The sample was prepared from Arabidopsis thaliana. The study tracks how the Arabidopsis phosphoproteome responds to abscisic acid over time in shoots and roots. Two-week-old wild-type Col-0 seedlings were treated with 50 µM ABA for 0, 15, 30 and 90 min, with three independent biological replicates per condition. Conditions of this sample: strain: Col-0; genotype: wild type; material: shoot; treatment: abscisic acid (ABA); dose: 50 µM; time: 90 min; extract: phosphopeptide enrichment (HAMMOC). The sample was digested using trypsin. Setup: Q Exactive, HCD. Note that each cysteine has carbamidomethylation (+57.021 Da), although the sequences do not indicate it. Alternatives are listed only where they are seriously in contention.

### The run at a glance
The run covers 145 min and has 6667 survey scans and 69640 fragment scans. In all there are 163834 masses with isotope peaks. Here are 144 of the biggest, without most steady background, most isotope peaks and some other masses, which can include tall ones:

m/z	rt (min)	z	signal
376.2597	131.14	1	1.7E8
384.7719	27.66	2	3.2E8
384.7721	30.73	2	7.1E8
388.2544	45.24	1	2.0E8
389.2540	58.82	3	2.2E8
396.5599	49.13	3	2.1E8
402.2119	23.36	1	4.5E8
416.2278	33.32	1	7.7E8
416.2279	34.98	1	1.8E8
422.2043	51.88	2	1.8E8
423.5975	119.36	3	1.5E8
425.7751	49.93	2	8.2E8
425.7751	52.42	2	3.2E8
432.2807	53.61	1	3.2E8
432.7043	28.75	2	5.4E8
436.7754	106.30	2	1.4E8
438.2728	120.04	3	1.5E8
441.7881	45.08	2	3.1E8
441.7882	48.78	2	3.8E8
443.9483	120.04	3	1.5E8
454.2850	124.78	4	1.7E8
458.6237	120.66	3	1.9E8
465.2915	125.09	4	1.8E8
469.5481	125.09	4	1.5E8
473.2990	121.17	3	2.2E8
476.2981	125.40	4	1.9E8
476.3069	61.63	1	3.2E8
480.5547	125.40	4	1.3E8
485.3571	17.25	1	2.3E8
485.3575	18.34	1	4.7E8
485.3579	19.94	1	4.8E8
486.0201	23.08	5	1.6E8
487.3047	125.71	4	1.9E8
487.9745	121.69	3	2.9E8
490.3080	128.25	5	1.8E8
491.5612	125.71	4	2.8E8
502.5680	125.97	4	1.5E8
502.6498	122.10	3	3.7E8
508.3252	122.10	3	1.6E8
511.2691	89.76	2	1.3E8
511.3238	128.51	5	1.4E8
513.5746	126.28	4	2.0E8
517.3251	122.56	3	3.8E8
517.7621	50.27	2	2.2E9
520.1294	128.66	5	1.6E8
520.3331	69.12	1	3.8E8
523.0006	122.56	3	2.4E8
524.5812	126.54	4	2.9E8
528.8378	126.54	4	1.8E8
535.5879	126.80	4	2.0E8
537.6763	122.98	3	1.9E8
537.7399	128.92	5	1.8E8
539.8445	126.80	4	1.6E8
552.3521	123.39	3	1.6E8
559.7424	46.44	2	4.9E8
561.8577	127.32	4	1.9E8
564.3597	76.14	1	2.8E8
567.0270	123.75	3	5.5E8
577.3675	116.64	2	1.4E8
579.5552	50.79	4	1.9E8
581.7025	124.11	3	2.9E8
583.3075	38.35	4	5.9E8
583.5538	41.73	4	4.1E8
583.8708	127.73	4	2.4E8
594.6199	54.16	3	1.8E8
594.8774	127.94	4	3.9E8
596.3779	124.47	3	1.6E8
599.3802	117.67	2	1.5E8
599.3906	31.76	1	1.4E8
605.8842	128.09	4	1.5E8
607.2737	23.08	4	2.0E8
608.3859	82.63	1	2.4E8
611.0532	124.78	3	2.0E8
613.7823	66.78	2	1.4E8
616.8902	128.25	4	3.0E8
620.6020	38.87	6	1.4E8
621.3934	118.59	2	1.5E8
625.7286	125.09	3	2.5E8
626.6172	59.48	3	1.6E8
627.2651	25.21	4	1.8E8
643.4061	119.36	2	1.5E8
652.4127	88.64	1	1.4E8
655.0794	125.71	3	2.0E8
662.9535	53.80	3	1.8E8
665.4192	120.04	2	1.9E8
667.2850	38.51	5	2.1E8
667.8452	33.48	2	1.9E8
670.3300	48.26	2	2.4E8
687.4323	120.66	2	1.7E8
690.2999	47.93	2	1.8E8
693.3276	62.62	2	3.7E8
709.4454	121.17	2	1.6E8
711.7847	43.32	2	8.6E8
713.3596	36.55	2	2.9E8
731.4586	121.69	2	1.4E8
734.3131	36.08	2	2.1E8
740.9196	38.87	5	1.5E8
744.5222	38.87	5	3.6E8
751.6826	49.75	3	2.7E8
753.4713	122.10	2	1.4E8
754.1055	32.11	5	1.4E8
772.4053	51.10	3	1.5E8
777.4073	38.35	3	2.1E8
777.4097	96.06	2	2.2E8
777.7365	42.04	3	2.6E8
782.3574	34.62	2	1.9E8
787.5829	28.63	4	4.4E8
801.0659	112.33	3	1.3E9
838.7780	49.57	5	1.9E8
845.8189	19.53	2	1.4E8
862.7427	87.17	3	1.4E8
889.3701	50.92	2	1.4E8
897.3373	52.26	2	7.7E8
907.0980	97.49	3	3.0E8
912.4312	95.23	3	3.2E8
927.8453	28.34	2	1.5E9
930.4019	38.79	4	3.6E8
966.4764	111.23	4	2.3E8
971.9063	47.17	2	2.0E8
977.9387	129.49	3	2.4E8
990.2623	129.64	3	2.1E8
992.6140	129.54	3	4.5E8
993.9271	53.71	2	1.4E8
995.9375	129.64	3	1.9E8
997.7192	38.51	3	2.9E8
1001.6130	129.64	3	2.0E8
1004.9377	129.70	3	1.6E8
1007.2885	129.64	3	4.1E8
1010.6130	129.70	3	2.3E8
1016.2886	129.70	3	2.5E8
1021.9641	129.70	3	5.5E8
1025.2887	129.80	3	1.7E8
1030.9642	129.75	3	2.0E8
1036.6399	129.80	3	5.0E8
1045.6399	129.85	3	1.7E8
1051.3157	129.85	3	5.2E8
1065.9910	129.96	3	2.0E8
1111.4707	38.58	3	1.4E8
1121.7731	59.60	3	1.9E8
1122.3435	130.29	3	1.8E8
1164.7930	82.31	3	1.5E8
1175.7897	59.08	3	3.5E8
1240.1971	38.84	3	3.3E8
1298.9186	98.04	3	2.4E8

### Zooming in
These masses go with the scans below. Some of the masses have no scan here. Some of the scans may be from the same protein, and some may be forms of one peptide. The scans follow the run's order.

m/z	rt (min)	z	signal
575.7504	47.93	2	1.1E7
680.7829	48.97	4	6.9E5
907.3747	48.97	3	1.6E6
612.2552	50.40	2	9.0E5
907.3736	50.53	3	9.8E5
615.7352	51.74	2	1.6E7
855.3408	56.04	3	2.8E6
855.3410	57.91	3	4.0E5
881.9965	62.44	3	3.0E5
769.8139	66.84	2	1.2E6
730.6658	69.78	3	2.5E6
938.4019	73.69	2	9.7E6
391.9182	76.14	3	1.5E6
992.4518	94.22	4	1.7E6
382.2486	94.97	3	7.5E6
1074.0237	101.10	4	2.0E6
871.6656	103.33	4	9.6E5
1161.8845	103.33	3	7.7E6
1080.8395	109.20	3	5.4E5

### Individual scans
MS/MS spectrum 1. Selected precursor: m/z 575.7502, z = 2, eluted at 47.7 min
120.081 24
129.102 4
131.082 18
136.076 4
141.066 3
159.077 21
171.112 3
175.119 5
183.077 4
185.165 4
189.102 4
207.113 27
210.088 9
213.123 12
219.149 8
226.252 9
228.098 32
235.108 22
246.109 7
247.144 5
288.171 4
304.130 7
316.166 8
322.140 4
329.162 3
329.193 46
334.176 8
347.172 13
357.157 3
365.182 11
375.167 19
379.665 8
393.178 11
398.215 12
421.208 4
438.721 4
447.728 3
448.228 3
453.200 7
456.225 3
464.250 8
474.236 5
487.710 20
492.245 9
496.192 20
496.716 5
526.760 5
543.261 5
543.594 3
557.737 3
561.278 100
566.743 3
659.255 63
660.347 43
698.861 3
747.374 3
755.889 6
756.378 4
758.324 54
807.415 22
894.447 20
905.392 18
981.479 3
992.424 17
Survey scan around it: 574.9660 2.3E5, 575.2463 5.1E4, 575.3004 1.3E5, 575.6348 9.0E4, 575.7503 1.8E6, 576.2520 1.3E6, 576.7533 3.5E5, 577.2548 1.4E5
Explained peaks: 175.119 -> y1 +R | 329.193 -> y3 +PG | 496.192 -> y4 +S(ph) | 659.255 -> y5 +Y | 758.324 -> y6 +V | 379.665 -> y6++ | 905.392 -> y7 +F | 453.200 -> y7++ | 992.424 -> y8 +S | 496.716 -> y8++ | 159.077 -> b2 +AS | 246.109 -> b3 +S | 393.178 -> b4 +F | 492.245 -> b5 +V | 398.215 -> y4-H3PO4 | 561.278 -> y5-H3PO4 | 660.347 -> y6-H3PO4 | 807.415 -> y7-H3PO4 | 894.447 -> y8-H3PO4 | 447.728 -> y8-H3PO4++ | 487.710 -> y8-H2O++ | 981.479 -> y9-H3PO4 | 141.066 -> b2-H2O | 228.098 -> b3-H2O | 375.167 -> b4-H2O | 474.236 -> b5-H2O | 131.082 -> a2 | 365.182 -> a4 | 464.250 -> a5 | 526.760 -> parent-H3PO4++ | 566.743 -> parent-H2O++ | 207.113 -> internal SF-CO | 219.149 -> internal FV-CO | 235.108 -> internal SF | 247.144 -> internal FV | 304.130 -> internal SSF-H2O | 316.166 -> internal SFV-H2O | 322.140 -> internal SSF | 334.176 -> internal SFV | 421.208 -> internal SSFV | 120.081 -> F immonium | 136.076 -> Y immonium | 448.228 -> y8-H3PO4++ 13C
Proposed sequence: ASSFVYS(ph)PGR [99%]
Source protein: Probable ADP-ribosylation factor GTPase-activating protein AGD14 (AGD14, Q8RXE7)

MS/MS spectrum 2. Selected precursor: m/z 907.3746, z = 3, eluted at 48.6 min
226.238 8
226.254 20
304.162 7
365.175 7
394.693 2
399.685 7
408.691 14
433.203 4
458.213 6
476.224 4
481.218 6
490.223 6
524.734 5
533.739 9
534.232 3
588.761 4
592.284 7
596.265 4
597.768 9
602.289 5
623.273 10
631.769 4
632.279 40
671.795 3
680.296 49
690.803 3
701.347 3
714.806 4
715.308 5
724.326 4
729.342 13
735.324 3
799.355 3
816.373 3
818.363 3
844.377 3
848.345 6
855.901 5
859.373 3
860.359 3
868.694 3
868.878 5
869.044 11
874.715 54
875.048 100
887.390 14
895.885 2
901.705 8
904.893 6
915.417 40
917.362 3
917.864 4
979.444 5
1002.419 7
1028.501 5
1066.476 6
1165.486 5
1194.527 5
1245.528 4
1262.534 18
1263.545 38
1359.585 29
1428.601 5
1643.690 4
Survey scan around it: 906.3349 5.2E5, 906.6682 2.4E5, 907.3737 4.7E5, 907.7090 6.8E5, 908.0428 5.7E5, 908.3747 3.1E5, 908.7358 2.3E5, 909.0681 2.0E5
Explained peaks: 304.162 -> y2 +ER | 433.203 -> y3 +E | 596.265 -> y4 +Y | 724.326 -> y5 +Q | 887.390 -> y6 +Y | 1002.419 -> y7 +D | 1165.486 -> y8 +Y | 1262.534 -> y9 +P | 631.769 -> y9++ | 1359.585 -> y10 +P | 680.296 -> y10++ | 592.284 -> b5 | 729.342 -> b6 +H | 365.175 -> b6++ | 816.373 -> b7 +S | 408.691 -> b7++ | 979.444 -> b8 +Y | 490.223 -> b8++ | 1066.476 -> b9 +S | 533.739 -> b9++ | 1194.527 -> b10 +Q | 597.768 -> b10++ | 917.362 -> b15++ | 1428.601 -> y11-H3PO4 | 714.806 -> y11-H3PO4++ | 1643.690 -> y13-H3PO4 | 799.355 -> b7-NH3 | 399.685 -> b7-H2O++ | 481.218 -> b8-H2O++ | 524.734 -> b9-H2O++ | 588.761 -> b10-H2O++ | 1263.545 -> b11-H3PO4 | 632.279 -> b11-H3PO4++ | 701.347 -> a6 | 874.715 -> parent-H3PO4+++ | 901.705 -> parent-NH3+++ | 715.308 -> y11-H3PO4++ 13C | 875.048 -> parent-H3PO4+++ 13C | 917.864 -> b15++ 13C
Proposed sequence: RANSYHSYSQS(ph)PPYDYQYEER [99%]
Source protein: Probable ADP-ribosylation factor GTPase-activating protein AGD14 (AGD14, Q8RXE7)

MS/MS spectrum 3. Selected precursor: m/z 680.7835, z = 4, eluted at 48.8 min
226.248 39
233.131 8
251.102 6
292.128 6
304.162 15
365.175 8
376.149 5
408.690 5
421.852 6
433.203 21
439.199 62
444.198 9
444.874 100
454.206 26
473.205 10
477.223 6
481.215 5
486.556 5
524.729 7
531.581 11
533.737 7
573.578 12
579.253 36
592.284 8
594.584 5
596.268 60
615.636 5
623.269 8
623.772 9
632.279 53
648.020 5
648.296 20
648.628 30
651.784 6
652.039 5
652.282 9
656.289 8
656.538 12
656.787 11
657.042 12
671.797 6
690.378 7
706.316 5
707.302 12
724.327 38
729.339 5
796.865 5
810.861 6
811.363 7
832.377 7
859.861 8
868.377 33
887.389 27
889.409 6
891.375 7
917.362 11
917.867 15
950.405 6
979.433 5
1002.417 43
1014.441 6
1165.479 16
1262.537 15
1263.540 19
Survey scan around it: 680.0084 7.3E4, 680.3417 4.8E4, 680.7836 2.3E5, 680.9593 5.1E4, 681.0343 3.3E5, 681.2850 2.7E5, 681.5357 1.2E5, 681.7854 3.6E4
The same neutral mass as scan 2, at another charge and at about the same time. Shared peaks include that scan's y2, y3, y4, y5, y6, y7, y8 and y9.
Explained peaks: 304.162 -> y2 +ER | 433.203 -> y3 +E | 596.268 -> y4 +Y | 724.327 -> y5 +Q | 887.389 -> y6 +Y | 444.198 -> y6++ | 1002.417 -> y7 +D | 1165.479 -> y8 +Y | 1262.537 -> y9 +P | 592.284 -> b5 | 729.339 -> b6 +H | 365.175 -> b6++ | 408.690 -> b7++ +S | 979.433 -> b8 +Y | 533.737 -> b9++ +S | 859.861 -> b14++ | 917.362 -> b15++ +D | 706.316 -> y5-H2O | 707.302 -> y5-NH3 | 481.215 -> b8-H2O++ | 524.729 -> b9-H2O++ | 1263.540 -> b11-H3PO4 | 632.279 -> b11-H3PO4++ | 810.861 -> b14-H3PO4++ | 868.377 -> b15-H3PO4++ | 656.289 -> parent-H3PO4++++ | 251.102 -> internal SY | 292.128 -> internal YQ | 376.149 -> internal PYD | 473.205 -> internal PPYD | 656.538 -> parent-H3PO4++++ 13C | 656.787 -> parent-H3PO4++++ 13C2 | 657.042 -> parent-H3PO4++++ 13C3 | 811.363 -> b14-H3PO4++ 13C | 917.867 -> b15++ 13C
Proposed sequence: RANSYHSYSQS(ph)PPYDYQYEER [70%]; RANSYHSYS(ph)QSPPYDYQYEER [20%]; RANSYHS(ph)YSQSPPYDYQYEER [5%]
The site of the modification is ambiguous.
Source protein: Probable ADP-ribosylation factor GTPase-activating protein AGD14 (AGD14, Q8RXE7)

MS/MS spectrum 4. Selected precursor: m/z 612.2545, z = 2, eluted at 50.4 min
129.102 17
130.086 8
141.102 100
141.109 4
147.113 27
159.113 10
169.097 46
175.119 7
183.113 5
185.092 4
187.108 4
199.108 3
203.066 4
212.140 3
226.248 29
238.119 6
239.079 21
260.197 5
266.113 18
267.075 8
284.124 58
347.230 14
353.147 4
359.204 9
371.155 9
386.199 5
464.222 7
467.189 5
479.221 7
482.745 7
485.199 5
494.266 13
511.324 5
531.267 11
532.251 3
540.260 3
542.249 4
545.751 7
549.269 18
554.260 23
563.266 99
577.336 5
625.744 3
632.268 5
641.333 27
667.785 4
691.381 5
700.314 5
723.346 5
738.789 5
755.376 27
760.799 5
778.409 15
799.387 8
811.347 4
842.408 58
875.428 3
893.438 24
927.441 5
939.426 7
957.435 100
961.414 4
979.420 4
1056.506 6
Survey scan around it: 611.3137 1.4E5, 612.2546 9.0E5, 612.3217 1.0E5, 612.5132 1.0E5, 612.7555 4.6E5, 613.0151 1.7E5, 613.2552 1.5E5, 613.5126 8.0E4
Explained peaks: 147.113 -> y1 +K | 260.197 -> y2 +I | 347.230 -> y3 +S | 494.266 -> y4 +M(ox) | 641.333 -> y5 +F | 755.376 -> y6 +N | 842.408 -> y7 +S | 957.435 -> y8 +D | 479.221 -> y8++ | 1056.506 -> y9 +V | 267.075 -> b2 +S(ph)V | 129.102 -> y1-H2O | 130.086 -> y1-NH3 | 577.336 -> y5-CH4SO | 691.381 -> y6-CH4SO | 778.409 -> y7-CH4SO | 893.438 -> y8-CH4SO | 939.426 -> y8-H2O | 169.097 -> b2-H3PO4 | 284.124 -> b3-H3PO4 | 371.155 -> b4-H3PO4 | 485.199 -> b5-H3PO4 | 632.268 -> b6-H3PO4 | 979.420 -> b9-H3PO4 | 239.079 -> a2 | 563.266 -> parent-H3PO4++ | 203.066 -> internal DS
Proposed sequence: S(ph)VDSNFM(ox)SIK [99%]
Source protein: Probable ADP-ribosylation factor GTPase-activating protein AGD14 (AGD14, Q8RXE7)

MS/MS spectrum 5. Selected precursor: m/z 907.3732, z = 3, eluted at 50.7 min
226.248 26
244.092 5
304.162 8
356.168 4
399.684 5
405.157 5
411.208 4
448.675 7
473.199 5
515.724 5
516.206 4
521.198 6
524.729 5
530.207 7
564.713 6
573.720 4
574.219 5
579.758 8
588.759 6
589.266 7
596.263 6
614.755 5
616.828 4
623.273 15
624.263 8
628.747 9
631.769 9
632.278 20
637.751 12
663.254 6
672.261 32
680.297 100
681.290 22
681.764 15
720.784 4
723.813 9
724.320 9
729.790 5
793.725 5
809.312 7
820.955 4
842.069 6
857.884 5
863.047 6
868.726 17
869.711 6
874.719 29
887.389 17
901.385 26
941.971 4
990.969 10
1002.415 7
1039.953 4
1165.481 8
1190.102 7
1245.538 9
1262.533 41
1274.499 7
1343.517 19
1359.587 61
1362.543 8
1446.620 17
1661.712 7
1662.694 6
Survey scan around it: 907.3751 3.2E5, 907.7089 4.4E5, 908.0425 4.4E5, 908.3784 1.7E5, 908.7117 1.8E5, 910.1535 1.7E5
The same precursor as scan 2, but 2 min later. A modification may sit on another residue here, which would move the fragments between the two sites. The peaks in common include scan 2's y5, y6, y7, y8, y9, y9++, y10 and y10++.
Explained peaks: 304.162 -> y2 +ER | 596.263 -> y4 +YE | 724.320 -> y5 +Q | 887.389 -> y6 +Y | 1002.415 -> y7 +D | 1165.481 -> y8 +Y | 1262.533 -> y9 +P | 631.769 -> y9++ | 1359.587 -> y10 +P | 680.297 -> y10++ | 1446.620 -> y11 +S | 723.813 -> y11++ | 1661.712 -> y13 +SQ | 809.312 -> b6 | 405.157 -> b6++ | 448.675 -> b7++ +S | 530.207 -> b8++ +Y | 573.720 -> b9++ +S | 1274.499 -> b10 +Q | 637.751 -> b10++ | 729.790 -> b12++ +SP | 411.208 -> b4-H3PO4 | 356.168 -> b6-H3PO4++ | 399.684 -> b7-H3PO4++ | 521.198 -> b8-H2O++ | 524.729 -> b9-H3PO4++ | 564.713 -> b9-H2O++ | 588.759 -> b10-H3PO4++ | 628.747 -> b10-H2O++ | 1343.517 -> b11-H2O | 632.278 -> b11-H3PO4++ | 720.784 -> b12-H2O++ | 874.719 -> parent-H3PO4+++ | 574.219 -> b9++ 13C | 589.266 -> b10-H3PO4++ 13C
Proposed sequence: RANS(ph)YHSYSQSPPYDYQYEER [98%]
Source protein: Probable ADP-ribosylation factor GTPase-activating protein AGD14 (AGD14, Q8RXE7)

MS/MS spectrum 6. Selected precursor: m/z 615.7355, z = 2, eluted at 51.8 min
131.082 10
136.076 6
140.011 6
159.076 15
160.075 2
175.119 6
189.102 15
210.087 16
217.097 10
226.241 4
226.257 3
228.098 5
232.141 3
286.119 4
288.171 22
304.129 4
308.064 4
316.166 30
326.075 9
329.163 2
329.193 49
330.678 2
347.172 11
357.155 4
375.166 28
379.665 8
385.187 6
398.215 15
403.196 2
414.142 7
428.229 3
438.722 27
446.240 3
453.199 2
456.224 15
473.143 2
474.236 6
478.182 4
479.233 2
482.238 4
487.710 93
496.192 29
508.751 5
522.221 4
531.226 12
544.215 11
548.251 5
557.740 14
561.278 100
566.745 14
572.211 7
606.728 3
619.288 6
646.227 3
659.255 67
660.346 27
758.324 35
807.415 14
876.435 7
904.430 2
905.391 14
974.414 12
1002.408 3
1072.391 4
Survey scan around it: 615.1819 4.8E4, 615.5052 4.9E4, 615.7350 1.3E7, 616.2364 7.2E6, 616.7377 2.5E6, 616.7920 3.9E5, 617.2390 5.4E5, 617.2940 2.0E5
Against scan 1, this peptide measures about 79.97 Da heavier. The peaks in common include that scan's y1, y3, y4, y5, y6, y6++, y7 and y7++. Moved by the same mass: that scan's b3 to 326.075, b4 to 473.143, b5 to 572.211, y8 to 1072.391.
Explained peaks: 175.119 -> y1 +R | 232.141 -> y2 +G | 329.193 -> y3 +P | 496.192 -> y4 +S(ph) | 659.255 -> y5 +Y | 758.324 -> y6 +V | 379.665 -> y6++ | 905.391 -> y7 +F | 453.199 -> y7++ | 1072.391 -> y8 +S(ph) | 159.076 -> b2 +AS | 326.075 -> b3 +S(ph) | 473.143 -> b4 +F | 572.211 -> b5 +V | 398.215 -> y4-H3PO4 | 478.182 -> y4-H2O | 561.278 -> y5-H3PO4 | 660.346 -> y6-H3PO4 | 330.678 -> y6-H3PO4++ | 807.415 -> y7-H3PO4 | 974.414 -> y8-H3PO4 | 487.710 -> y8-H3PO4++ | 531.226 -> y9-H3PO4++ | 228.098 -> b3-H3PO4 | 308.064 -> b3-H2O | 375.166 -> b4-H3PO4 | 474.236 -> b5-H3PO4 | 131.082 -> a2 | 544.215 -> a5 | 566.745 -> parent-H3PO4++ | 606.728 -> parent-H2O++ | 414.142 -> internal S(ph)FV | 136.076 -> Y immonium
Proposed sequence: ASS(ph)FVYS(ph)PGR [99%]
Source protein: Probable ADP-ribosylation factor GTPase-activating protein AGD14 (AGD14, Q8RXE7)

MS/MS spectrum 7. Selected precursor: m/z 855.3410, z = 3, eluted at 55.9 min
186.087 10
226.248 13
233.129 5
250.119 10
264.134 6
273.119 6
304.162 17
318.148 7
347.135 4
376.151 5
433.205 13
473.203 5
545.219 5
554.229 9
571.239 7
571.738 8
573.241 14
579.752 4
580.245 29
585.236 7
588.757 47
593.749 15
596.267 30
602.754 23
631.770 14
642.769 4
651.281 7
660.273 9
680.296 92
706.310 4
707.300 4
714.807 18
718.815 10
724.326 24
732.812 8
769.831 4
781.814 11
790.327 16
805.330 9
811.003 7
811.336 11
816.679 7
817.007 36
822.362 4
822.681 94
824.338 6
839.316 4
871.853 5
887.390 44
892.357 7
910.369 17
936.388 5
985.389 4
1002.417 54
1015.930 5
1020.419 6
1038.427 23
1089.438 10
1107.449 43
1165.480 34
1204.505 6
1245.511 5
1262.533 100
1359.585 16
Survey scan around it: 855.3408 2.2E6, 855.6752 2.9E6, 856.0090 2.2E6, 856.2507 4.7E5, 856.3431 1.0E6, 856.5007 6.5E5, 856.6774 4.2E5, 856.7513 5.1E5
Relative to scan 5, the neutral mass is about 156.10 Da lighter. Recurring here: scan 5's y5, y6, y7, y8, y9, y9++, y10 and y10++.
Explained peaks: 304.162 -> y2 +ER | 433.205 -> y3 +E | 596.267 -> y4 +Y | 724.326 -> y5 +Q | 887.390 -> y6 +Y | 1002.417 -> y7 +D | 1165.480 -> y8 +Y | 1262.533 -> y9 +P | 631.770 -> y9++ | 1359.585 -> y10 +P | 680.296 -> y10++ | 186.087 -> b2 +AN | 273.119 -> b3 +S | 573.241 -> b5 +YH | 660.273 -> b6 +S | 910.369 -> b8 +YS | 1038.427 -> b9 +Q | 839.316 -> b14++ | 706.310 -> y5-H2O | 707.300 -> y5-NH3 | 985.389 -> y7-NH3 | 1245.511 -> y9-NH3 | 714.807 -> y11-H3PO4++ | 1015.930 -> y16-H3PO4++ | 805.330 -> b7-H2O | 892.357 -> b8-H2O | 1020.419 -> b9-H2O | 1107.449 -> b10-H3PO4 | 554.229 -> b10-H3PO4++ | 1204.505 -> b11-H3PO4 | 602.754 -> b11-H3PO4++ | 651.281 -> b12-H3PO4++ | 732.812 -> b13-H3PO4++ | 790.327 -> b14-H3PO4++ | 871.853 -> b15-H3PO4++ | 822.681 -> parent-H3PO4+++ | 376.151 -> internal PYD | 473.203 -> internal PPYD
Proposed sequence: ANSYHSYSQS(ph)PPYDYQYEER [99%]
Source protein: Probable ADP-ribosylation factor GTPase-activating protein AGD14 (AGD14, Q8RXE7)

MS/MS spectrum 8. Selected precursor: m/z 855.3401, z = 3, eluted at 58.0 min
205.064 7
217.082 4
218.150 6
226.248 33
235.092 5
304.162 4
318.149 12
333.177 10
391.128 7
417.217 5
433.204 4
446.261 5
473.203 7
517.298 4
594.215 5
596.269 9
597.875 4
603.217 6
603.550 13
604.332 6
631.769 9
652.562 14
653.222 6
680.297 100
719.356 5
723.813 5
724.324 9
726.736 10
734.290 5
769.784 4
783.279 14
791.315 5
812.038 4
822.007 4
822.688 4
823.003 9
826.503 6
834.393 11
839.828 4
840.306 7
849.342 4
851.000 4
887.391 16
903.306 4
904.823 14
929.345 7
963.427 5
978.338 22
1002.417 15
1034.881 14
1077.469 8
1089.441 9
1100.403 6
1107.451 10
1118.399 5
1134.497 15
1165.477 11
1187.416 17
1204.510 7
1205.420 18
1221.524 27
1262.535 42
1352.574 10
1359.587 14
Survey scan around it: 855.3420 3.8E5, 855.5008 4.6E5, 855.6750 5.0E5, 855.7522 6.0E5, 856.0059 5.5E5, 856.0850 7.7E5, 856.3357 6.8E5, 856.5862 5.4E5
Explained peaks: 304.162 -> y2 +ER | 433.204 -> y3 +E | 596.269 -> y4 +Y | 724.324 -> y5 +Q | 887.391 -> y6 +Y | 1002.417 -> y7 +D | 1165.477 -> y8 +Y | 1262.535 -> y9 +P | 631.769 -> y9++ | 1359.587 -> y10 +P | 680.297 -> y10++ | 723.813 -> y11++ +S | 903.306 -> b7 | 1118.399 -> b9 +SQ | 1205.420 -> b10 +S | 603.217 -> b10++ | 1107.451 -> b10-H3PO4 | 1187.416 -> b10-H2O | 594.215 -> b10-H2O++ | 1204.510 -> b11-H3PO4 | 822.688 -> parent-H3PO4+++ | 849.342 -> parent-H2O+++ | 473.203 -> internal PPYD
Proposed sequence: ANS(ph)YHSYSQSPPYDYQYEER [45%]; ANSYHS(ph)YSQSPPYDYQYEER [30%]; ANSYHSY(ph)SQSPPYDYQYEER [10%]; ANSY(ph)HSYSQSPPYDYQYEER [10%]
The site of the modification is ambiguous.
Source protein: Probable ADP-ribosylation factor GTPase-activating protein AGD14 (AGD14, Q8RXE7)

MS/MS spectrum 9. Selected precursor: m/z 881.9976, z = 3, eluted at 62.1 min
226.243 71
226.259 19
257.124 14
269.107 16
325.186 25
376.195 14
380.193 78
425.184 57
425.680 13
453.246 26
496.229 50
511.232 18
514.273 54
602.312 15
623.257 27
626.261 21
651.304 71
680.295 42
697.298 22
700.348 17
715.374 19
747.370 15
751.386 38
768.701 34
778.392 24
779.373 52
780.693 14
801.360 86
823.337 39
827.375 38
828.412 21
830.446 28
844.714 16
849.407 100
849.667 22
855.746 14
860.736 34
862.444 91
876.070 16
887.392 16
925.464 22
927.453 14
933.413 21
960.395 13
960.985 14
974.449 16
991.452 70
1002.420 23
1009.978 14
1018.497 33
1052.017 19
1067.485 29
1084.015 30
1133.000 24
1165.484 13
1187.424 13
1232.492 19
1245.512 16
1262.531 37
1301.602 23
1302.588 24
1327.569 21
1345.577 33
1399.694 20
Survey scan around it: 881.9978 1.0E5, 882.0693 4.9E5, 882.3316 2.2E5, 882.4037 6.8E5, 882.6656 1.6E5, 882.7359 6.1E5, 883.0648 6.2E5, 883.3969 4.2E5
Compared with scan 7, the neutral mass is about 79.97 Da heavier. The peaks in common include that scan's y6, y7, y8, y9 and y10++.
Explained peaks: 887.392 -> y6 | 1002.420 -> y7 +D | 1165.484 -> y8 +Y | 1262.531 -> y9 +P | 680.295 -> y10++ +P | 823.337 -> b7 | 1245.512 -> y9-NH3 | 623.257 -> y9-NH3++ | 1187.424 -> b10-H3PO4
Proposed sequence: ANSYHSYS(ph)QS(ph)PPYDYQYEER [60%]; ANS(ph)YHSYS(ph)QSPPYDYQYEER [5%]; ANS(ph)YHSYSQS(ph)PPYDYQYEER [5%]; ANS(ph)YHS(ph)YSQSPPYDYQYEER [5%]; another sequence or form [25%]
The site of the modification is ambiguous.
Source protein: Probable ADP-ribosylation factor GTPase-activating protein AGD14 (AGD14, Q8RXE7), if the peptide is right

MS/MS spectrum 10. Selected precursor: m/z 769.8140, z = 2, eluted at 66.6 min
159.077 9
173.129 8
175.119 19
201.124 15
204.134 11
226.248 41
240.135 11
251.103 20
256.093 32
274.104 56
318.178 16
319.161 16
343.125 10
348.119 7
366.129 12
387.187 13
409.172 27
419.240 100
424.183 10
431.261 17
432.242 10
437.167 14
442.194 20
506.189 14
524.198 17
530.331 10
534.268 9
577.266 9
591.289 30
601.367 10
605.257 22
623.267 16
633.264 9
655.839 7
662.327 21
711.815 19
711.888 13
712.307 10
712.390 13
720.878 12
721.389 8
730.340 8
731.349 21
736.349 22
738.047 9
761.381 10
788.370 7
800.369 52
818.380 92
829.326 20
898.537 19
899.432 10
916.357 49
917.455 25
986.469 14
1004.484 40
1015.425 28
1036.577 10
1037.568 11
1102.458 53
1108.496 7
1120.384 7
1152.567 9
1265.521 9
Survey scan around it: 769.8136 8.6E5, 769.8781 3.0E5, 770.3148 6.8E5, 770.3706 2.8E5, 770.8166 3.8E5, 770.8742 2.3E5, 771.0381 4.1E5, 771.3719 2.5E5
Explained peaks: 175.119 -> y1 +R | 419.240 -> y3 +PF | 534.268 -> y4 +D | 591.289 -> y5 +G | 662.327 -> y6 +A | 829.326 -> y7 +S(ph) | 916.357 -> y8 +S | 1015.425 -> y9 +V | 1102.458 -> y10 +S | 1265.521 -> y11 +Y | 633.264 -> y11++ | 159.077 -> b2 +AS | 274.104 -> b3 +D | 437.167 -> b4 +Y | 524.198 -> b5 +S | 623.267 -> b6 +V | 1120.384 -> b11 | 731.349 -> y7-H3PO4 | 818.380 -> y8-H3PO4 | 917.455 -> y9-H3PO4 | 1004.484 -> y10-H3PO4 | 256.093 -> b3-H2O | 506.189 -> b5-H2O | 605.257 -> b6-H2O | 409.172 -> a4 | 251.103 -> internal YS | 348.119 -> internal SDY-H2O | 366.129 -> internal SDY
Proposed sequence: ASDYSVSS(ph)AGDPFR [99%]
Source protein: Probable ADP-ribosylation factor GTPase-activating protein AGD14 (AGD14, Q8RXE7)

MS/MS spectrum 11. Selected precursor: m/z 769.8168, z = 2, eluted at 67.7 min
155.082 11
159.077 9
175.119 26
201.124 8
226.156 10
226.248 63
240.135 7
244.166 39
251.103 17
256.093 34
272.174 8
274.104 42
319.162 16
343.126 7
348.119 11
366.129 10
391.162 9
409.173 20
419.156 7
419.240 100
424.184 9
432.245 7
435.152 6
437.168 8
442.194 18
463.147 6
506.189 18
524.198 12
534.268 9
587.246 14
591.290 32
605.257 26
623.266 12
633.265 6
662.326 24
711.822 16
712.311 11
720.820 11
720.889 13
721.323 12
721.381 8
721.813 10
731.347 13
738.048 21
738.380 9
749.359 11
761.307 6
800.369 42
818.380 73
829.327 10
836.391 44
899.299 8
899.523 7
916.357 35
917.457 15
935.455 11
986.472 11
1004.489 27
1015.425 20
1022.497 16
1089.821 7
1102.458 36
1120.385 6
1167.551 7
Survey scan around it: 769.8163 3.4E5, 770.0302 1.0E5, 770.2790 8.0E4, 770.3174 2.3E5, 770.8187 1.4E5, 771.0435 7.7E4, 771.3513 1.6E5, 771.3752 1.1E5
Same precursor as scan 10. Shared peaks include that scan's y4, y5, y6, y7, y8, y9, y10 and y11++.
Explained peaks: 175.119 -> y1 +R | 419.240 -> y3 +PF | 534.268 -> y4 +D | 591.290 -> y5 +G | 662.326 -> y6 +A | 829.327 -> y7 +S(ph) | 916.357 -> y8 +S | 1015.425 -> y9 +V | 1102.458 -> y10 +S | 633.265 -> y11++ +Y | 159.077 -> b2 +AS | 274.104 -> b3 +D | 437.168 -> b4 +Y | 524.198 -> b5 +S | 623.266 -> b6 +V | 1120.385 -> b11 | 731.347 -> y7-H3PO4 | 818.380 -> y8-H3PO4 | 917.457 -> y9-H3PO4 | 1004.489 -> y10-H3PO4 | 1167.551 -> y11-H3PO4 | 256.093 -> b3-H2O | 419.156 -> b4-H2O | 506.189 -> b5-H2O | 605.257 -> b6-H2O | 409.173 -> a4 | 720.820 -> parent-H3PO4++ | 251.103 -> internal YS | 348.119 -> internal SDY-H2O | 366.129 -> internal SDY | 721.323 -> parent-H3PO4++ 13C
Proposed sequence: ASDYSVSS(ph)AGDPFR [85%]; another sequence or form [15%]
Source protein: Probable ADP-ribosylation factor GTPase-activating protein AGD14 (AGD14, Q8RXE7)

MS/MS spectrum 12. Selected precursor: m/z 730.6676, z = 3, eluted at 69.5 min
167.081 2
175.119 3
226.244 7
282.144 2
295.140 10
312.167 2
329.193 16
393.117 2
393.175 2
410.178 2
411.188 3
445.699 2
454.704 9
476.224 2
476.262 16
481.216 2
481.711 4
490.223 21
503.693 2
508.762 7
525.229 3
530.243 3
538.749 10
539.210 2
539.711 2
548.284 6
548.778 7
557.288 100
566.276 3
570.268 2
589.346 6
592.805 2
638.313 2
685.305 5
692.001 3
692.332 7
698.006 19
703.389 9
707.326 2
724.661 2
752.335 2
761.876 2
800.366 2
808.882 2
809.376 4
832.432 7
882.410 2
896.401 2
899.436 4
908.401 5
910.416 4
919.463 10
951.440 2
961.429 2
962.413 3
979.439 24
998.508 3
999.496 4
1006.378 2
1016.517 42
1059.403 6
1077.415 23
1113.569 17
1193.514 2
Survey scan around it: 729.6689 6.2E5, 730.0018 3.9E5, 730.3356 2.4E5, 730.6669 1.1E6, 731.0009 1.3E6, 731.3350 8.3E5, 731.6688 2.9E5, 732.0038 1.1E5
Explained peaks: 175.119 -> y1 +R | 329.193 -> y3 +PG | 476.262 -> y4 +F | 589.346 -> y5 +L | 703.389 -> y6 +N | 832.432 -> y7 +E | 919.463 -> y8 +S | 1016.517 -> y9 +P | 508.762 -> y9++ | 1113.569 -> y10 +P | 557.288 -> y10++ | 592.805 -> y11++ +A | 761.876 -> y14++ +HSN | 899.436 -> y16++ +FQ | 393.117 -> b3 +S(ph)PQ | 1006.378 -> b8 | 503.693 -> b8++ | 1077.415 -> b9 +A | 539.210 -> b9++ | 312.167 -> y3-NH3 | 998.508 -> y9-H2O | 999.496 -> y9-NH3 | 548.284 -> y10-H2O++ | 548.778 -> y10-NH3++ | 167.081 -> b2-H3PO4 | 295.140 -> b3-H3PO4 | 570.268 -> b5-H3PO4 | 707.326 -> b6-H3PO4 | 908.401 -> b8-H3PO4 | 454.704 -> b8-H3PO4++ | 979.439 -> b9-H3PO4 | 1059.403 -> b9-H2O | 490.223 -> b9-H3PO4++ | 538.749 -> b10-H3PO4++ | 752.335 -> b14-H3PO4++ | 808.882 -> b15-H3PO4++ | 882.410 -> b16-H3PO4++ | 698.006 -> parent-H3PO4+++ | 724.661 -> parent-H2O+++ | 282.144 -> internal PPS | 410.178 -> internal HSNA | 411.188 -> internal PPSE | 525.229 -> internal PPSEN | 638.313 -> internal PPSENL | 539.711 -> b9++ 13C
Proposed sequence: S(ph)PQFQHSNAPPSENLFPGR [99%]
Source protein: Probable ADP-ribosylation factor GTPase-activating protein AGD14 (AGD14, Q8RXE7)

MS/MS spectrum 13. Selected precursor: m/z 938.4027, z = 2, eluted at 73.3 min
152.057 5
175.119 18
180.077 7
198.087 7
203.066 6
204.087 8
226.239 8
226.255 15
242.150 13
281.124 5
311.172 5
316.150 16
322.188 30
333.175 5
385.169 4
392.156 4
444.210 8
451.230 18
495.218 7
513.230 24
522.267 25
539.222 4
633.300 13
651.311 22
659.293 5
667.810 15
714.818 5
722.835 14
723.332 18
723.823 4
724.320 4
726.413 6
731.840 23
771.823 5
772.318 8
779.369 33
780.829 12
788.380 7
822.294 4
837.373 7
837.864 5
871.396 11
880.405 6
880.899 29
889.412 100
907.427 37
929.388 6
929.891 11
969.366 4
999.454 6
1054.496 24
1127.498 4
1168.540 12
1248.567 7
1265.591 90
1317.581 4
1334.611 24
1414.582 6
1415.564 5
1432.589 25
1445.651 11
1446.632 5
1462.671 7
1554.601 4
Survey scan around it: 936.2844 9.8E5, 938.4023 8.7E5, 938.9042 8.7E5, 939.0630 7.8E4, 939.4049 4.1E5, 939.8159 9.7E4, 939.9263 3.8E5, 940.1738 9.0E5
Explained peaks: 175.119 -> y1 +R | 322.188 -> y2 +F | 451.230 -> y3 +E | 522.267 -> y4 +A | 651.311 -> y5 +E | 779.369 -> y6 +Q | 907.427 -> y7 +Q | 1054.496 -> y8 +F | 1168.540 -> y9 +N | 1265.591 -> y10 +P | 633.300 -> y10++ | 1432.589 -> y11 +S(ph) | 780.829 -> y12++ +Q | 837.373 -> y13++ +I | 203.066 -> b2 +SD | 316.150 -> b3 +I | 444.210 -> b4 +Q | 969.366 -> b8 | 1554.601 -> b13 | 1248.567 -> y10-NH3 | 1334.611 -> y11-H3PO4 | 1414.582 -> y11-H2O | 1415.564 -> y11-NH3 | 667.810 -> y11-H3PO4++ | 1462.671 -> y12-H3PO4 | 731.840 -> y12-H3PO4++ | 771.823 -> y12-H2O++ | 772.318 -> y12-NH3++ | 788.380 -> y13-H3PO4++ | 513.230 -> b5-H3PO4 | 724.320 -> b7-H3PO4 | 871.396 -> b8-H3PO4 | 999.454 -> b9-H3PO4 | 889.412 -> parent-H3PO4++ | 929.388 -> parent-H2O++ | 929.891 -> parent-NH3++ | 242.150 -> internal IQ
Proposed sequence: SDIQS(ph)PNFQQEAEFR [99%]
Source protein: Probable ADP-ribosylation factor GTPase-activating protein AGD14 (AGD14, Q8RXE7)

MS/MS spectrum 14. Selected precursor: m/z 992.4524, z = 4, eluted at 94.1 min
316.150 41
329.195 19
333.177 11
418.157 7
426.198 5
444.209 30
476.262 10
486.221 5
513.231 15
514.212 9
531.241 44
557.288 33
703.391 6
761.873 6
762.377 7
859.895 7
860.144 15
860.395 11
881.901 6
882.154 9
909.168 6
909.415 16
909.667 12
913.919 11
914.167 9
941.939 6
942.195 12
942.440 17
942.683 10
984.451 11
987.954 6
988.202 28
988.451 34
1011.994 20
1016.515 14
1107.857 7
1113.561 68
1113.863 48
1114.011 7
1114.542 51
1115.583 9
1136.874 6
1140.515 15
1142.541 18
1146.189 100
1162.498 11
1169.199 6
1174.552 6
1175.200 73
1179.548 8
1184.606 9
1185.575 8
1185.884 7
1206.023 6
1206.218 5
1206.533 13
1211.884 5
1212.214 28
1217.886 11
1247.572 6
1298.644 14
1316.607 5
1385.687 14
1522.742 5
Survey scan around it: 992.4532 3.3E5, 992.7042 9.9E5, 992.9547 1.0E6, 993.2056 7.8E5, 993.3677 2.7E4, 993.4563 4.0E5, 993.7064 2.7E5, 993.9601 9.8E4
Compared with scan 12, this peptide measures about 1776.80 Da heavier. The peaks in common include that scan's y3, y4, y6, y9, y10, y10++ and y14++.
Explained peaks: 329.195 -> y3 +PGR | 476.262 -> y4 +F | 703.391 -> y6 +NL | 1016.515 -> y9 +PSE | 1113.561 -> y10 +P | 557.288 -> y10++ | 1184.606 -> y11 +A | 1298.644 -> y12 +N | 1385.687 -> y13 +S | 1522.742 -> y14 +H | 761.873 -> y14++ | 1011.994 -> y18++ | 1146.189 -> y29+++ | 1175.200 -> y30+++ +S | 1217.886 -> y31+++ +Q | 941.939 -> y32++++ +I | 316.150 -> b3 +SDI | 444.209 -> b4 +Q | 531.241 -> b5 +S | 426.198 -> b4-H2O | 513.231 -> b5-H2O | 514.212 -> b5-NH3 | 987.954 -> parent-H2O++++ | 988.202 -> parent-NH3++++ | 762.377 -> y14++ 13C | 942.195 -> y32++++ 13C | 942.440 -> y32++++ 13C2 | 942.683 -> y32++++ 13C3 | 988.451 -> parent-NH3++++ 13C
Proposed sequence: SDIQSPNFQQEAEFRS(ph)PQFQHSNAPPSENLFPGR [85%]; another sequence or form [15%]
Source protein: Probable ADP-ribosylation factor GTPase-activating protein AGD14 (AGD14, Q8RXE7)

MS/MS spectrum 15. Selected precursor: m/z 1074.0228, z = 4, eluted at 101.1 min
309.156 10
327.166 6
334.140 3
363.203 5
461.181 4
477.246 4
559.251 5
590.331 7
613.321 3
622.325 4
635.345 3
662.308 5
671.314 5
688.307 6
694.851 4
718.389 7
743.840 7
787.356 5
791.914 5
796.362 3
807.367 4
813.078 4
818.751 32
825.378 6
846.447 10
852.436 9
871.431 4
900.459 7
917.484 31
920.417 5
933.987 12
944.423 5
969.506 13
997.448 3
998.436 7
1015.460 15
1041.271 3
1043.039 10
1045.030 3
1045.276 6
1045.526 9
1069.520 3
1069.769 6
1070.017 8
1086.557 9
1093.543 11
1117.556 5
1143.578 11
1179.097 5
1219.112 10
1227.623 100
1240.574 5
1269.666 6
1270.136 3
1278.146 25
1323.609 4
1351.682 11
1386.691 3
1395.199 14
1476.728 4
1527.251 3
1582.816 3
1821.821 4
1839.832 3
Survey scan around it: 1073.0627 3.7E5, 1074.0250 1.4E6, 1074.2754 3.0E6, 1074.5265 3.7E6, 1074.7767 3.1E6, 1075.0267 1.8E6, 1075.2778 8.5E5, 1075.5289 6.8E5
Explained peaks: 635.345 -> y12++ | 1582.816 -> y15 +GQQ | 791.914 -> y15++ | 933.987 -> y18++ +GNL | 969.506 -> y19++ +A | 1043.039 -> y20++ +F | 1086.557 -> y21++ +S | 1143.578 -> y22++ +N | 1179.097 -> y23++ +A | 1227.623 -> y24++ +P | 818.751 -> y24+++ | 1278.146 -> y25++ +T | 852.436 -> y25+++ | 1351.682 -> y26++ +F | 1395.199 -> y27++ +S | 1476.728 -> y28++ +Y | 1527.251 -> y29++ +T | 1093.543 -> y31+++ +PQ | 461.181 -> b4 | 688.307 -> b6 +NL | 944.423 -> b8 +QQ | 1015.460 -> b9 +A | 1240.574 -> b11 +PQ | 1839.832 -> b16 | 1219.112 -> y24-NH3++ | 1386.691 -> y27-NH3++ | 363.203 -> b4-H3PO4 | 477.246 -> b5-H3PO4 | 590.331 -> b6-H3PO4 | 718.389 -> b7-H3PO4 | 846.447 -> b8-H3PO4 | 917.484 -> b9-H3PO4 | 997.448 -> b9-H2O | 998.436 -> b9-NH3 | 1323.609 -> b12-H2O | 1821.821 -> b16-H2O | 1069.520 -> parent-H2O++++ | 1069.769 -> parent-NH3++++ | 309.156 -> internal PQT-H2O | 327.166 -> internal PQT | 1070.017 -> parent-NH3++++ 13C
Proposed sequence: S(ph)PPVNLQQAPQTYSFTPANSFAGNLGQQPTSRPSELSAPK [95%]; PS(ph)PVNLQQAPQTYSFTPANSFAGNLGQQPTSRPSELSAPK [5%]
The order of two neighbouring residues is in doubt.
Source protein: Probable ADP-ribosylation factor GTPase-activating protein AGD14 (AGD14, Q8RXE7)

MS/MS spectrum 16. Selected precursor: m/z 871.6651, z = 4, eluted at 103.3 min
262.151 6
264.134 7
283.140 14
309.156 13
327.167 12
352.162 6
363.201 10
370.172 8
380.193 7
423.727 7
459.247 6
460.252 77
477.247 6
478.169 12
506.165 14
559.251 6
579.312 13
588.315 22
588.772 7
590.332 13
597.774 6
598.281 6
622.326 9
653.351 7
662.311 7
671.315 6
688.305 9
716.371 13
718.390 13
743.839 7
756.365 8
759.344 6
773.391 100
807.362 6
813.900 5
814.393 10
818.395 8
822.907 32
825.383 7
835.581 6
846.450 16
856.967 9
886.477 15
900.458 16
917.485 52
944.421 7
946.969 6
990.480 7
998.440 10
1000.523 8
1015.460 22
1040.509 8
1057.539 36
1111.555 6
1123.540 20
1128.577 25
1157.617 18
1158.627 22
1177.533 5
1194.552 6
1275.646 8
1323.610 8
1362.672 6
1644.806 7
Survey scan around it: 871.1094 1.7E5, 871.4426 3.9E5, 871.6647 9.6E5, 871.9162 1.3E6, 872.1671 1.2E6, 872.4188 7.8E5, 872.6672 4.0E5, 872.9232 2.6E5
Against scan 15, this peptide measures about 809.43 Da lighter. Recurring here: scan 15's b6, b8 and b9. Moved by the same mass, divided by the ion's charge: that scan's y15 to 773.391 (y7 here), y24++ to 822.907 (y16++ here), y26++ to 946.969 (y18++ here), y27++ to 990.480 (y19++ here).
Explained peaks: 262.151 -> y2 +SR | 363.201 -> y3 +T | 460.252 -> y4 +P | 588.315 -> y5 +Q | 716.371 -> y6 +Q | 773.391 -> y7 +G | 886.477 -> y8 +L | 1000.523 -> y9 +N | 1057.539 -> y10 +G | 1128.577 -> y11 +A | 1275.646 -> y12 +F | 1362.672 -> y13 +S | 1644.806 -> y16 +PAN | 822.907 -> y16++ | 946.969 -> y18++ +FT | 990.480 -> y19++ +S | 688.305 -> b6 | 944.421 -> b8 +QQ | 1015.460 -> b9 +A | 756.365 -> y7-NH3 | 1040.509 -> y10-NH3 | 1111.555 -> y11-NH3 | 813.900 -> y16-H2O++ | 814.393 -> y16-NH3++ | 264.134 -> b3-H3PO4 | 477.247 -> b5-H3PO4 | 590.332 -> b6-H3PO4 | 718.390 -> b7-H3PO4 | 846.450 -> b8-H3PO4 | 917.485 -> b9-H3PO4 | 998.440 -> b9-NH3 | 1323.610 -> b12-H2O | 283.140 -> internal PAN | 309.156 -> internal PQT-H2O | 327.167 -> internal PQT | 370.172 -> internal PANS
Proposed sequence: S(ph)PPVNLQQAPQTYSFTPANSFAGNLGQQPTSR [99%]
Source protein: Probable ADP-ribosylation factor GTPase-activating protein AGD14 (AGD14, Q8RXE7)

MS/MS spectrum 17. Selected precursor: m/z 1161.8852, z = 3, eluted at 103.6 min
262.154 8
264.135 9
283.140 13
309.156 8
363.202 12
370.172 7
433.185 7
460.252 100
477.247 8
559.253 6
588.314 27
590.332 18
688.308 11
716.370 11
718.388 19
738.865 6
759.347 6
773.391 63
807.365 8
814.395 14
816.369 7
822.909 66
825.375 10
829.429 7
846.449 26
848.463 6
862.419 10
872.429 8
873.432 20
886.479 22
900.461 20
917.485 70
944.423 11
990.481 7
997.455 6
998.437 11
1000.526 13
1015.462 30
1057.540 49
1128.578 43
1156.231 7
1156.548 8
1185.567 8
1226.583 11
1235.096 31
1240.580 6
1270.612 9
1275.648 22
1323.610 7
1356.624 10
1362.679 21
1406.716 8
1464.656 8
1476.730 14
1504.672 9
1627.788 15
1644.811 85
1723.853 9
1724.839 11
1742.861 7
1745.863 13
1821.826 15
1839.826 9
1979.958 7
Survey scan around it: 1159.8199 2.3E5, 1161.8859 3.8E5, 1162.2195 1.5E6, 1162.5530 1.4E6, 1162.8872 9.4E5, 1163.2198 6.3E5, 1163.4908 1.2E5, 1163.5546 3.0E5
The same neutral mass as scan 16, in a different charge state and at about the same time. Recurring here: that scan's y9, y10, y11, y12, y13, y16, y16++ and y19++.
Explained peaks: 262.154 -> y2 +SR | 363.202 -> y3 +T | 460.252 -> y4 +P | 588.314 -> y5 +Q | 716.370 -> y6 +Q | 773.391 -> y7 +G | 886.479 -> y8 +L | 1000.526 -> y9 +N | 1057.540 -> y10 +G | 1128.578 -> y11 +A | 1275.648 -> y12 +F | 1362.679 -> y13 +S | 1476.730 -> y14 +N | 738.865 -> y14++ | 1644.811 -> y16 +PA | 822.909 -> y16++ | 1745.863 -> y17 +T | 873.432 -> y17++ | 1979.958 -> y19 +SF | 990.481 -> y19++ | 1235.096 -> y23++ | 1270.612 -> y24++ +A | 688.308 -> b6 | 816.369 -> b7 +Q | 944.423 -> b8 +Q | 1015.462 -> b9 +A | 1240.580 -> b11 +PQ | 1504.672 -> b13 +TY | 1839.826 -> b16 +SFT | 1627.788 -> y16-NH3 | 814.395 -> y16-NH3++ | 1226.583 -> y23-NH3++ | 264.135 -> b3-H3PO4 | 477.247 -> b5-H3PO4 | 590.332 -> b6-H3PO4 | 718.388 -> b7-H3PO4 | 846.449 -> b8-H3PO4 | 917.485 -> b9-H3PO4 | 997.455 -> b9-H2O | 998.437 -> b9-NH3 | 1323.610 -> b12-H2O | 1406.716 -> b13-H3PO4 | 1821.826 -> b16-H2O | 283.140 -> internal PAN | 370.172 -> internal PANS
Proposed sequence: S(ph)PPVNLQQAPQTYSFTPANSFAGNLGQQPTSR [99%]
Source protein: Probable ADP-ribosylation factor GTPase-activating protein AGD14 (AGD14, Q8RXE7)

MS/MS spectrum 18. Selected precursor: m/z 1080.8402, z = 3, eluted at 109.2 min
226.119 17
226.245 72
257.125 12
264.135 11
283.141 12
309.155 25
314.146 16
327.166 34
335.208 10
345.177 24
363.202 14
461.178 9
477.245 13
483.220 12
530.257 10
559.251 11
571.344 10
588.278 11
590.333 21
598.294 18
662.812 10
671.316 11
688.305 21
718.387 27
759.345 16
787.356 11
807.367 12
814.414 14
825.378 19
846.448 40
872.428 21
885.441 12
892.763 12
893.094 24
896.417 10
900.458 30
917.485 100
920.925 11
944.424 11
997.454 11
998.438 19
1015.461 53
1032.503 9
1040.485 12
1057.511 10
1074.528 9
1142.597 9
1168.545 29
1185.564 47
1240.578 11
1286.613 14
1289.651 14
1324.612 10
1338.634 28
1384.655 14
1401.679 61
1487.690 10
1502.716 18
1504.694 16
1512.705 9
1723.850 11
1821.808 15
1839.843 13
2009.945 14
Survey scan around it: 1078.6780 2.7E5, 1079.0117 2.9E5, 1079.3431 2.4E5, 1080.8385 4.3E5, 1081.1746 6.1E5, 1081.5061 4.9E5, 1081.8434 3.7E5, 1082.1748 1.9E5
Against scan 16, the neutral mass is about 243.13 Da lighter. Recurring here: that scan's b6, b8 and b9. Moved by the same mass: scan 16's y5 to 345.177 (y3 here), y7 to 530.257 (y5 here), y10 to 814.414 (y8 here), y11 to 885.441 (y9 here), y12 to 1032.503 (y10 here).
Explained peaks: 345.177 -> y3 +QPT | 530.257 -> y5 +GQ | 814.414 -> y8 +GNL | 885.441 -> y9 +A | 1032.503 -> y10 +F | 1401.679 -> y14 | 1502.716 -> y15 +T | 461.178 -> b4 | 688.305 -> b6 +NL | 944.424 -> b8 +QQ | 1015.461 -> b9 +A | 1240.578 -> b11 +PQ | 1504.694 -> b13 +TY | 1839.843 -> b16 +SFT | 327.166 -> y3-H2O | 1286.613 -> y13-H2O | 1384.655 -> y14-NH3 | 264.135 -> b3-H3PO4 | 363.202 -> b4-H3PO4 | 477.245 -> b5-H3PO4 | 590.333 -> b6-H3PO4 | 718.387 -> b7-H3PO4 | 846.448 -> b8-H3PO4 | 917.485 -> b9-H3PO4 | 997.454 -> b9-H2O | 998.438 -> b9-NH3 | 1142.597 -> b11-H3PO4 | 1324.612 -> b12-NH3 | 1821.808 -> b16-H2O | 226.119 -> internal PQ | 257.125 -> internal QQ | 283.141 -> internal PAN | 314.146 -> internal GQQ | 588.278 -> internal PANSFA
Proposed sequence: S(ph)PPVNLQQAPQTYSFTPANSFAGNLGQQPT [99%]
Source protein: Probable ADP-ribosylation factor GTPase-activating protein AGD14 (AGD14, Q8RXE7)

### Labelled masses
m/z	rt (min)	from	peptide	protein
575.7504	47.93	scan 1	ASSFVYS(ph)PGR	AGD14
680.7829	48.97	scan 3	RANSYHSYSQS(ph)PPYDYQYEER (site uncertain)	AGD14
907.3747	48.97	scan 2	RANSYHSYSQS(ph)PPYDYQYEER	AGD14
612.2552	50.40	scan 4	S(ph)VDSNFM(ox)SIK	AGD14
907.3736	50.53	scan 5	RANS(ph)YHSYSQSPPYDYQYEER	AGD14
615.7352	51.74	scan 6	ASS(ph)FVYS(ph)PGR	AGD14
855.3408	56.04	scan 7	ANSYHSYSQS(ph)PPYDYQYEER	AGD14
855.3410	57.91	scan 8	ANS(ph)YHSYSQSPPYDYQYEER (site uncertain)	AGD14
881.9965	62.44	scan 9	ANSYHSYS(ph)QS(ph)PPYDYQYEER (uncertain)	AGD14, if the peptide is right
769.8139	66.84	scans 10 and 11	ASDYSVSS(ph)AGDPFR	AGD14
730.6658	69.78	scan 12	S(ph)PQFQHSNAPPSENLFPGR	AGD14
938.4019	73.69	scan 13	SDIQS(ph)PNFQQEAEFR	AGD14
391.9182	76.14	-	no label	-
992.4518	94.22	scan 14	SDIQSPNFQQEAEFRS(ph)PQFQHSNAPPSENLFPGR	AGD14
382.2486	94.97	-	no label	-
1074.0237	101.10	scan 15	S(ph)PPVNLQQAPQTYSFTPANSFAGNLGQQPTSRPSELSAPK	AGD14
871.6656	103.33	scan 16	S(ph)PPVNLQQAPQTYSFTPANSFAGNLGQQPTSR	AGD14
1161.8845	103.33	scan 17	S(ph)PPVNLQQAPQTYSFTPANSFAGNLGQQPTSR	AGD14
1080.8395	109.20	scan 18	S(ph)PPVNLQQAPQTYSFTPANSFAGNLGQQPT	AGD14

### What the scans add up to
- Scans 1, 2, 3, 4, 5, 6, 7, 8, 10, 11, 12, 13, 14, 15, 16, 17 and 18: 11 peptides of Probable ADP-ribosylation factor GTPase-activating protein AGD14 (AGD14, Q8RXE7). These scans cover residues 147-167, 190-199, 218-265, 278-287 and 352-391 of its 649 residues. Scan 9 may belong here too.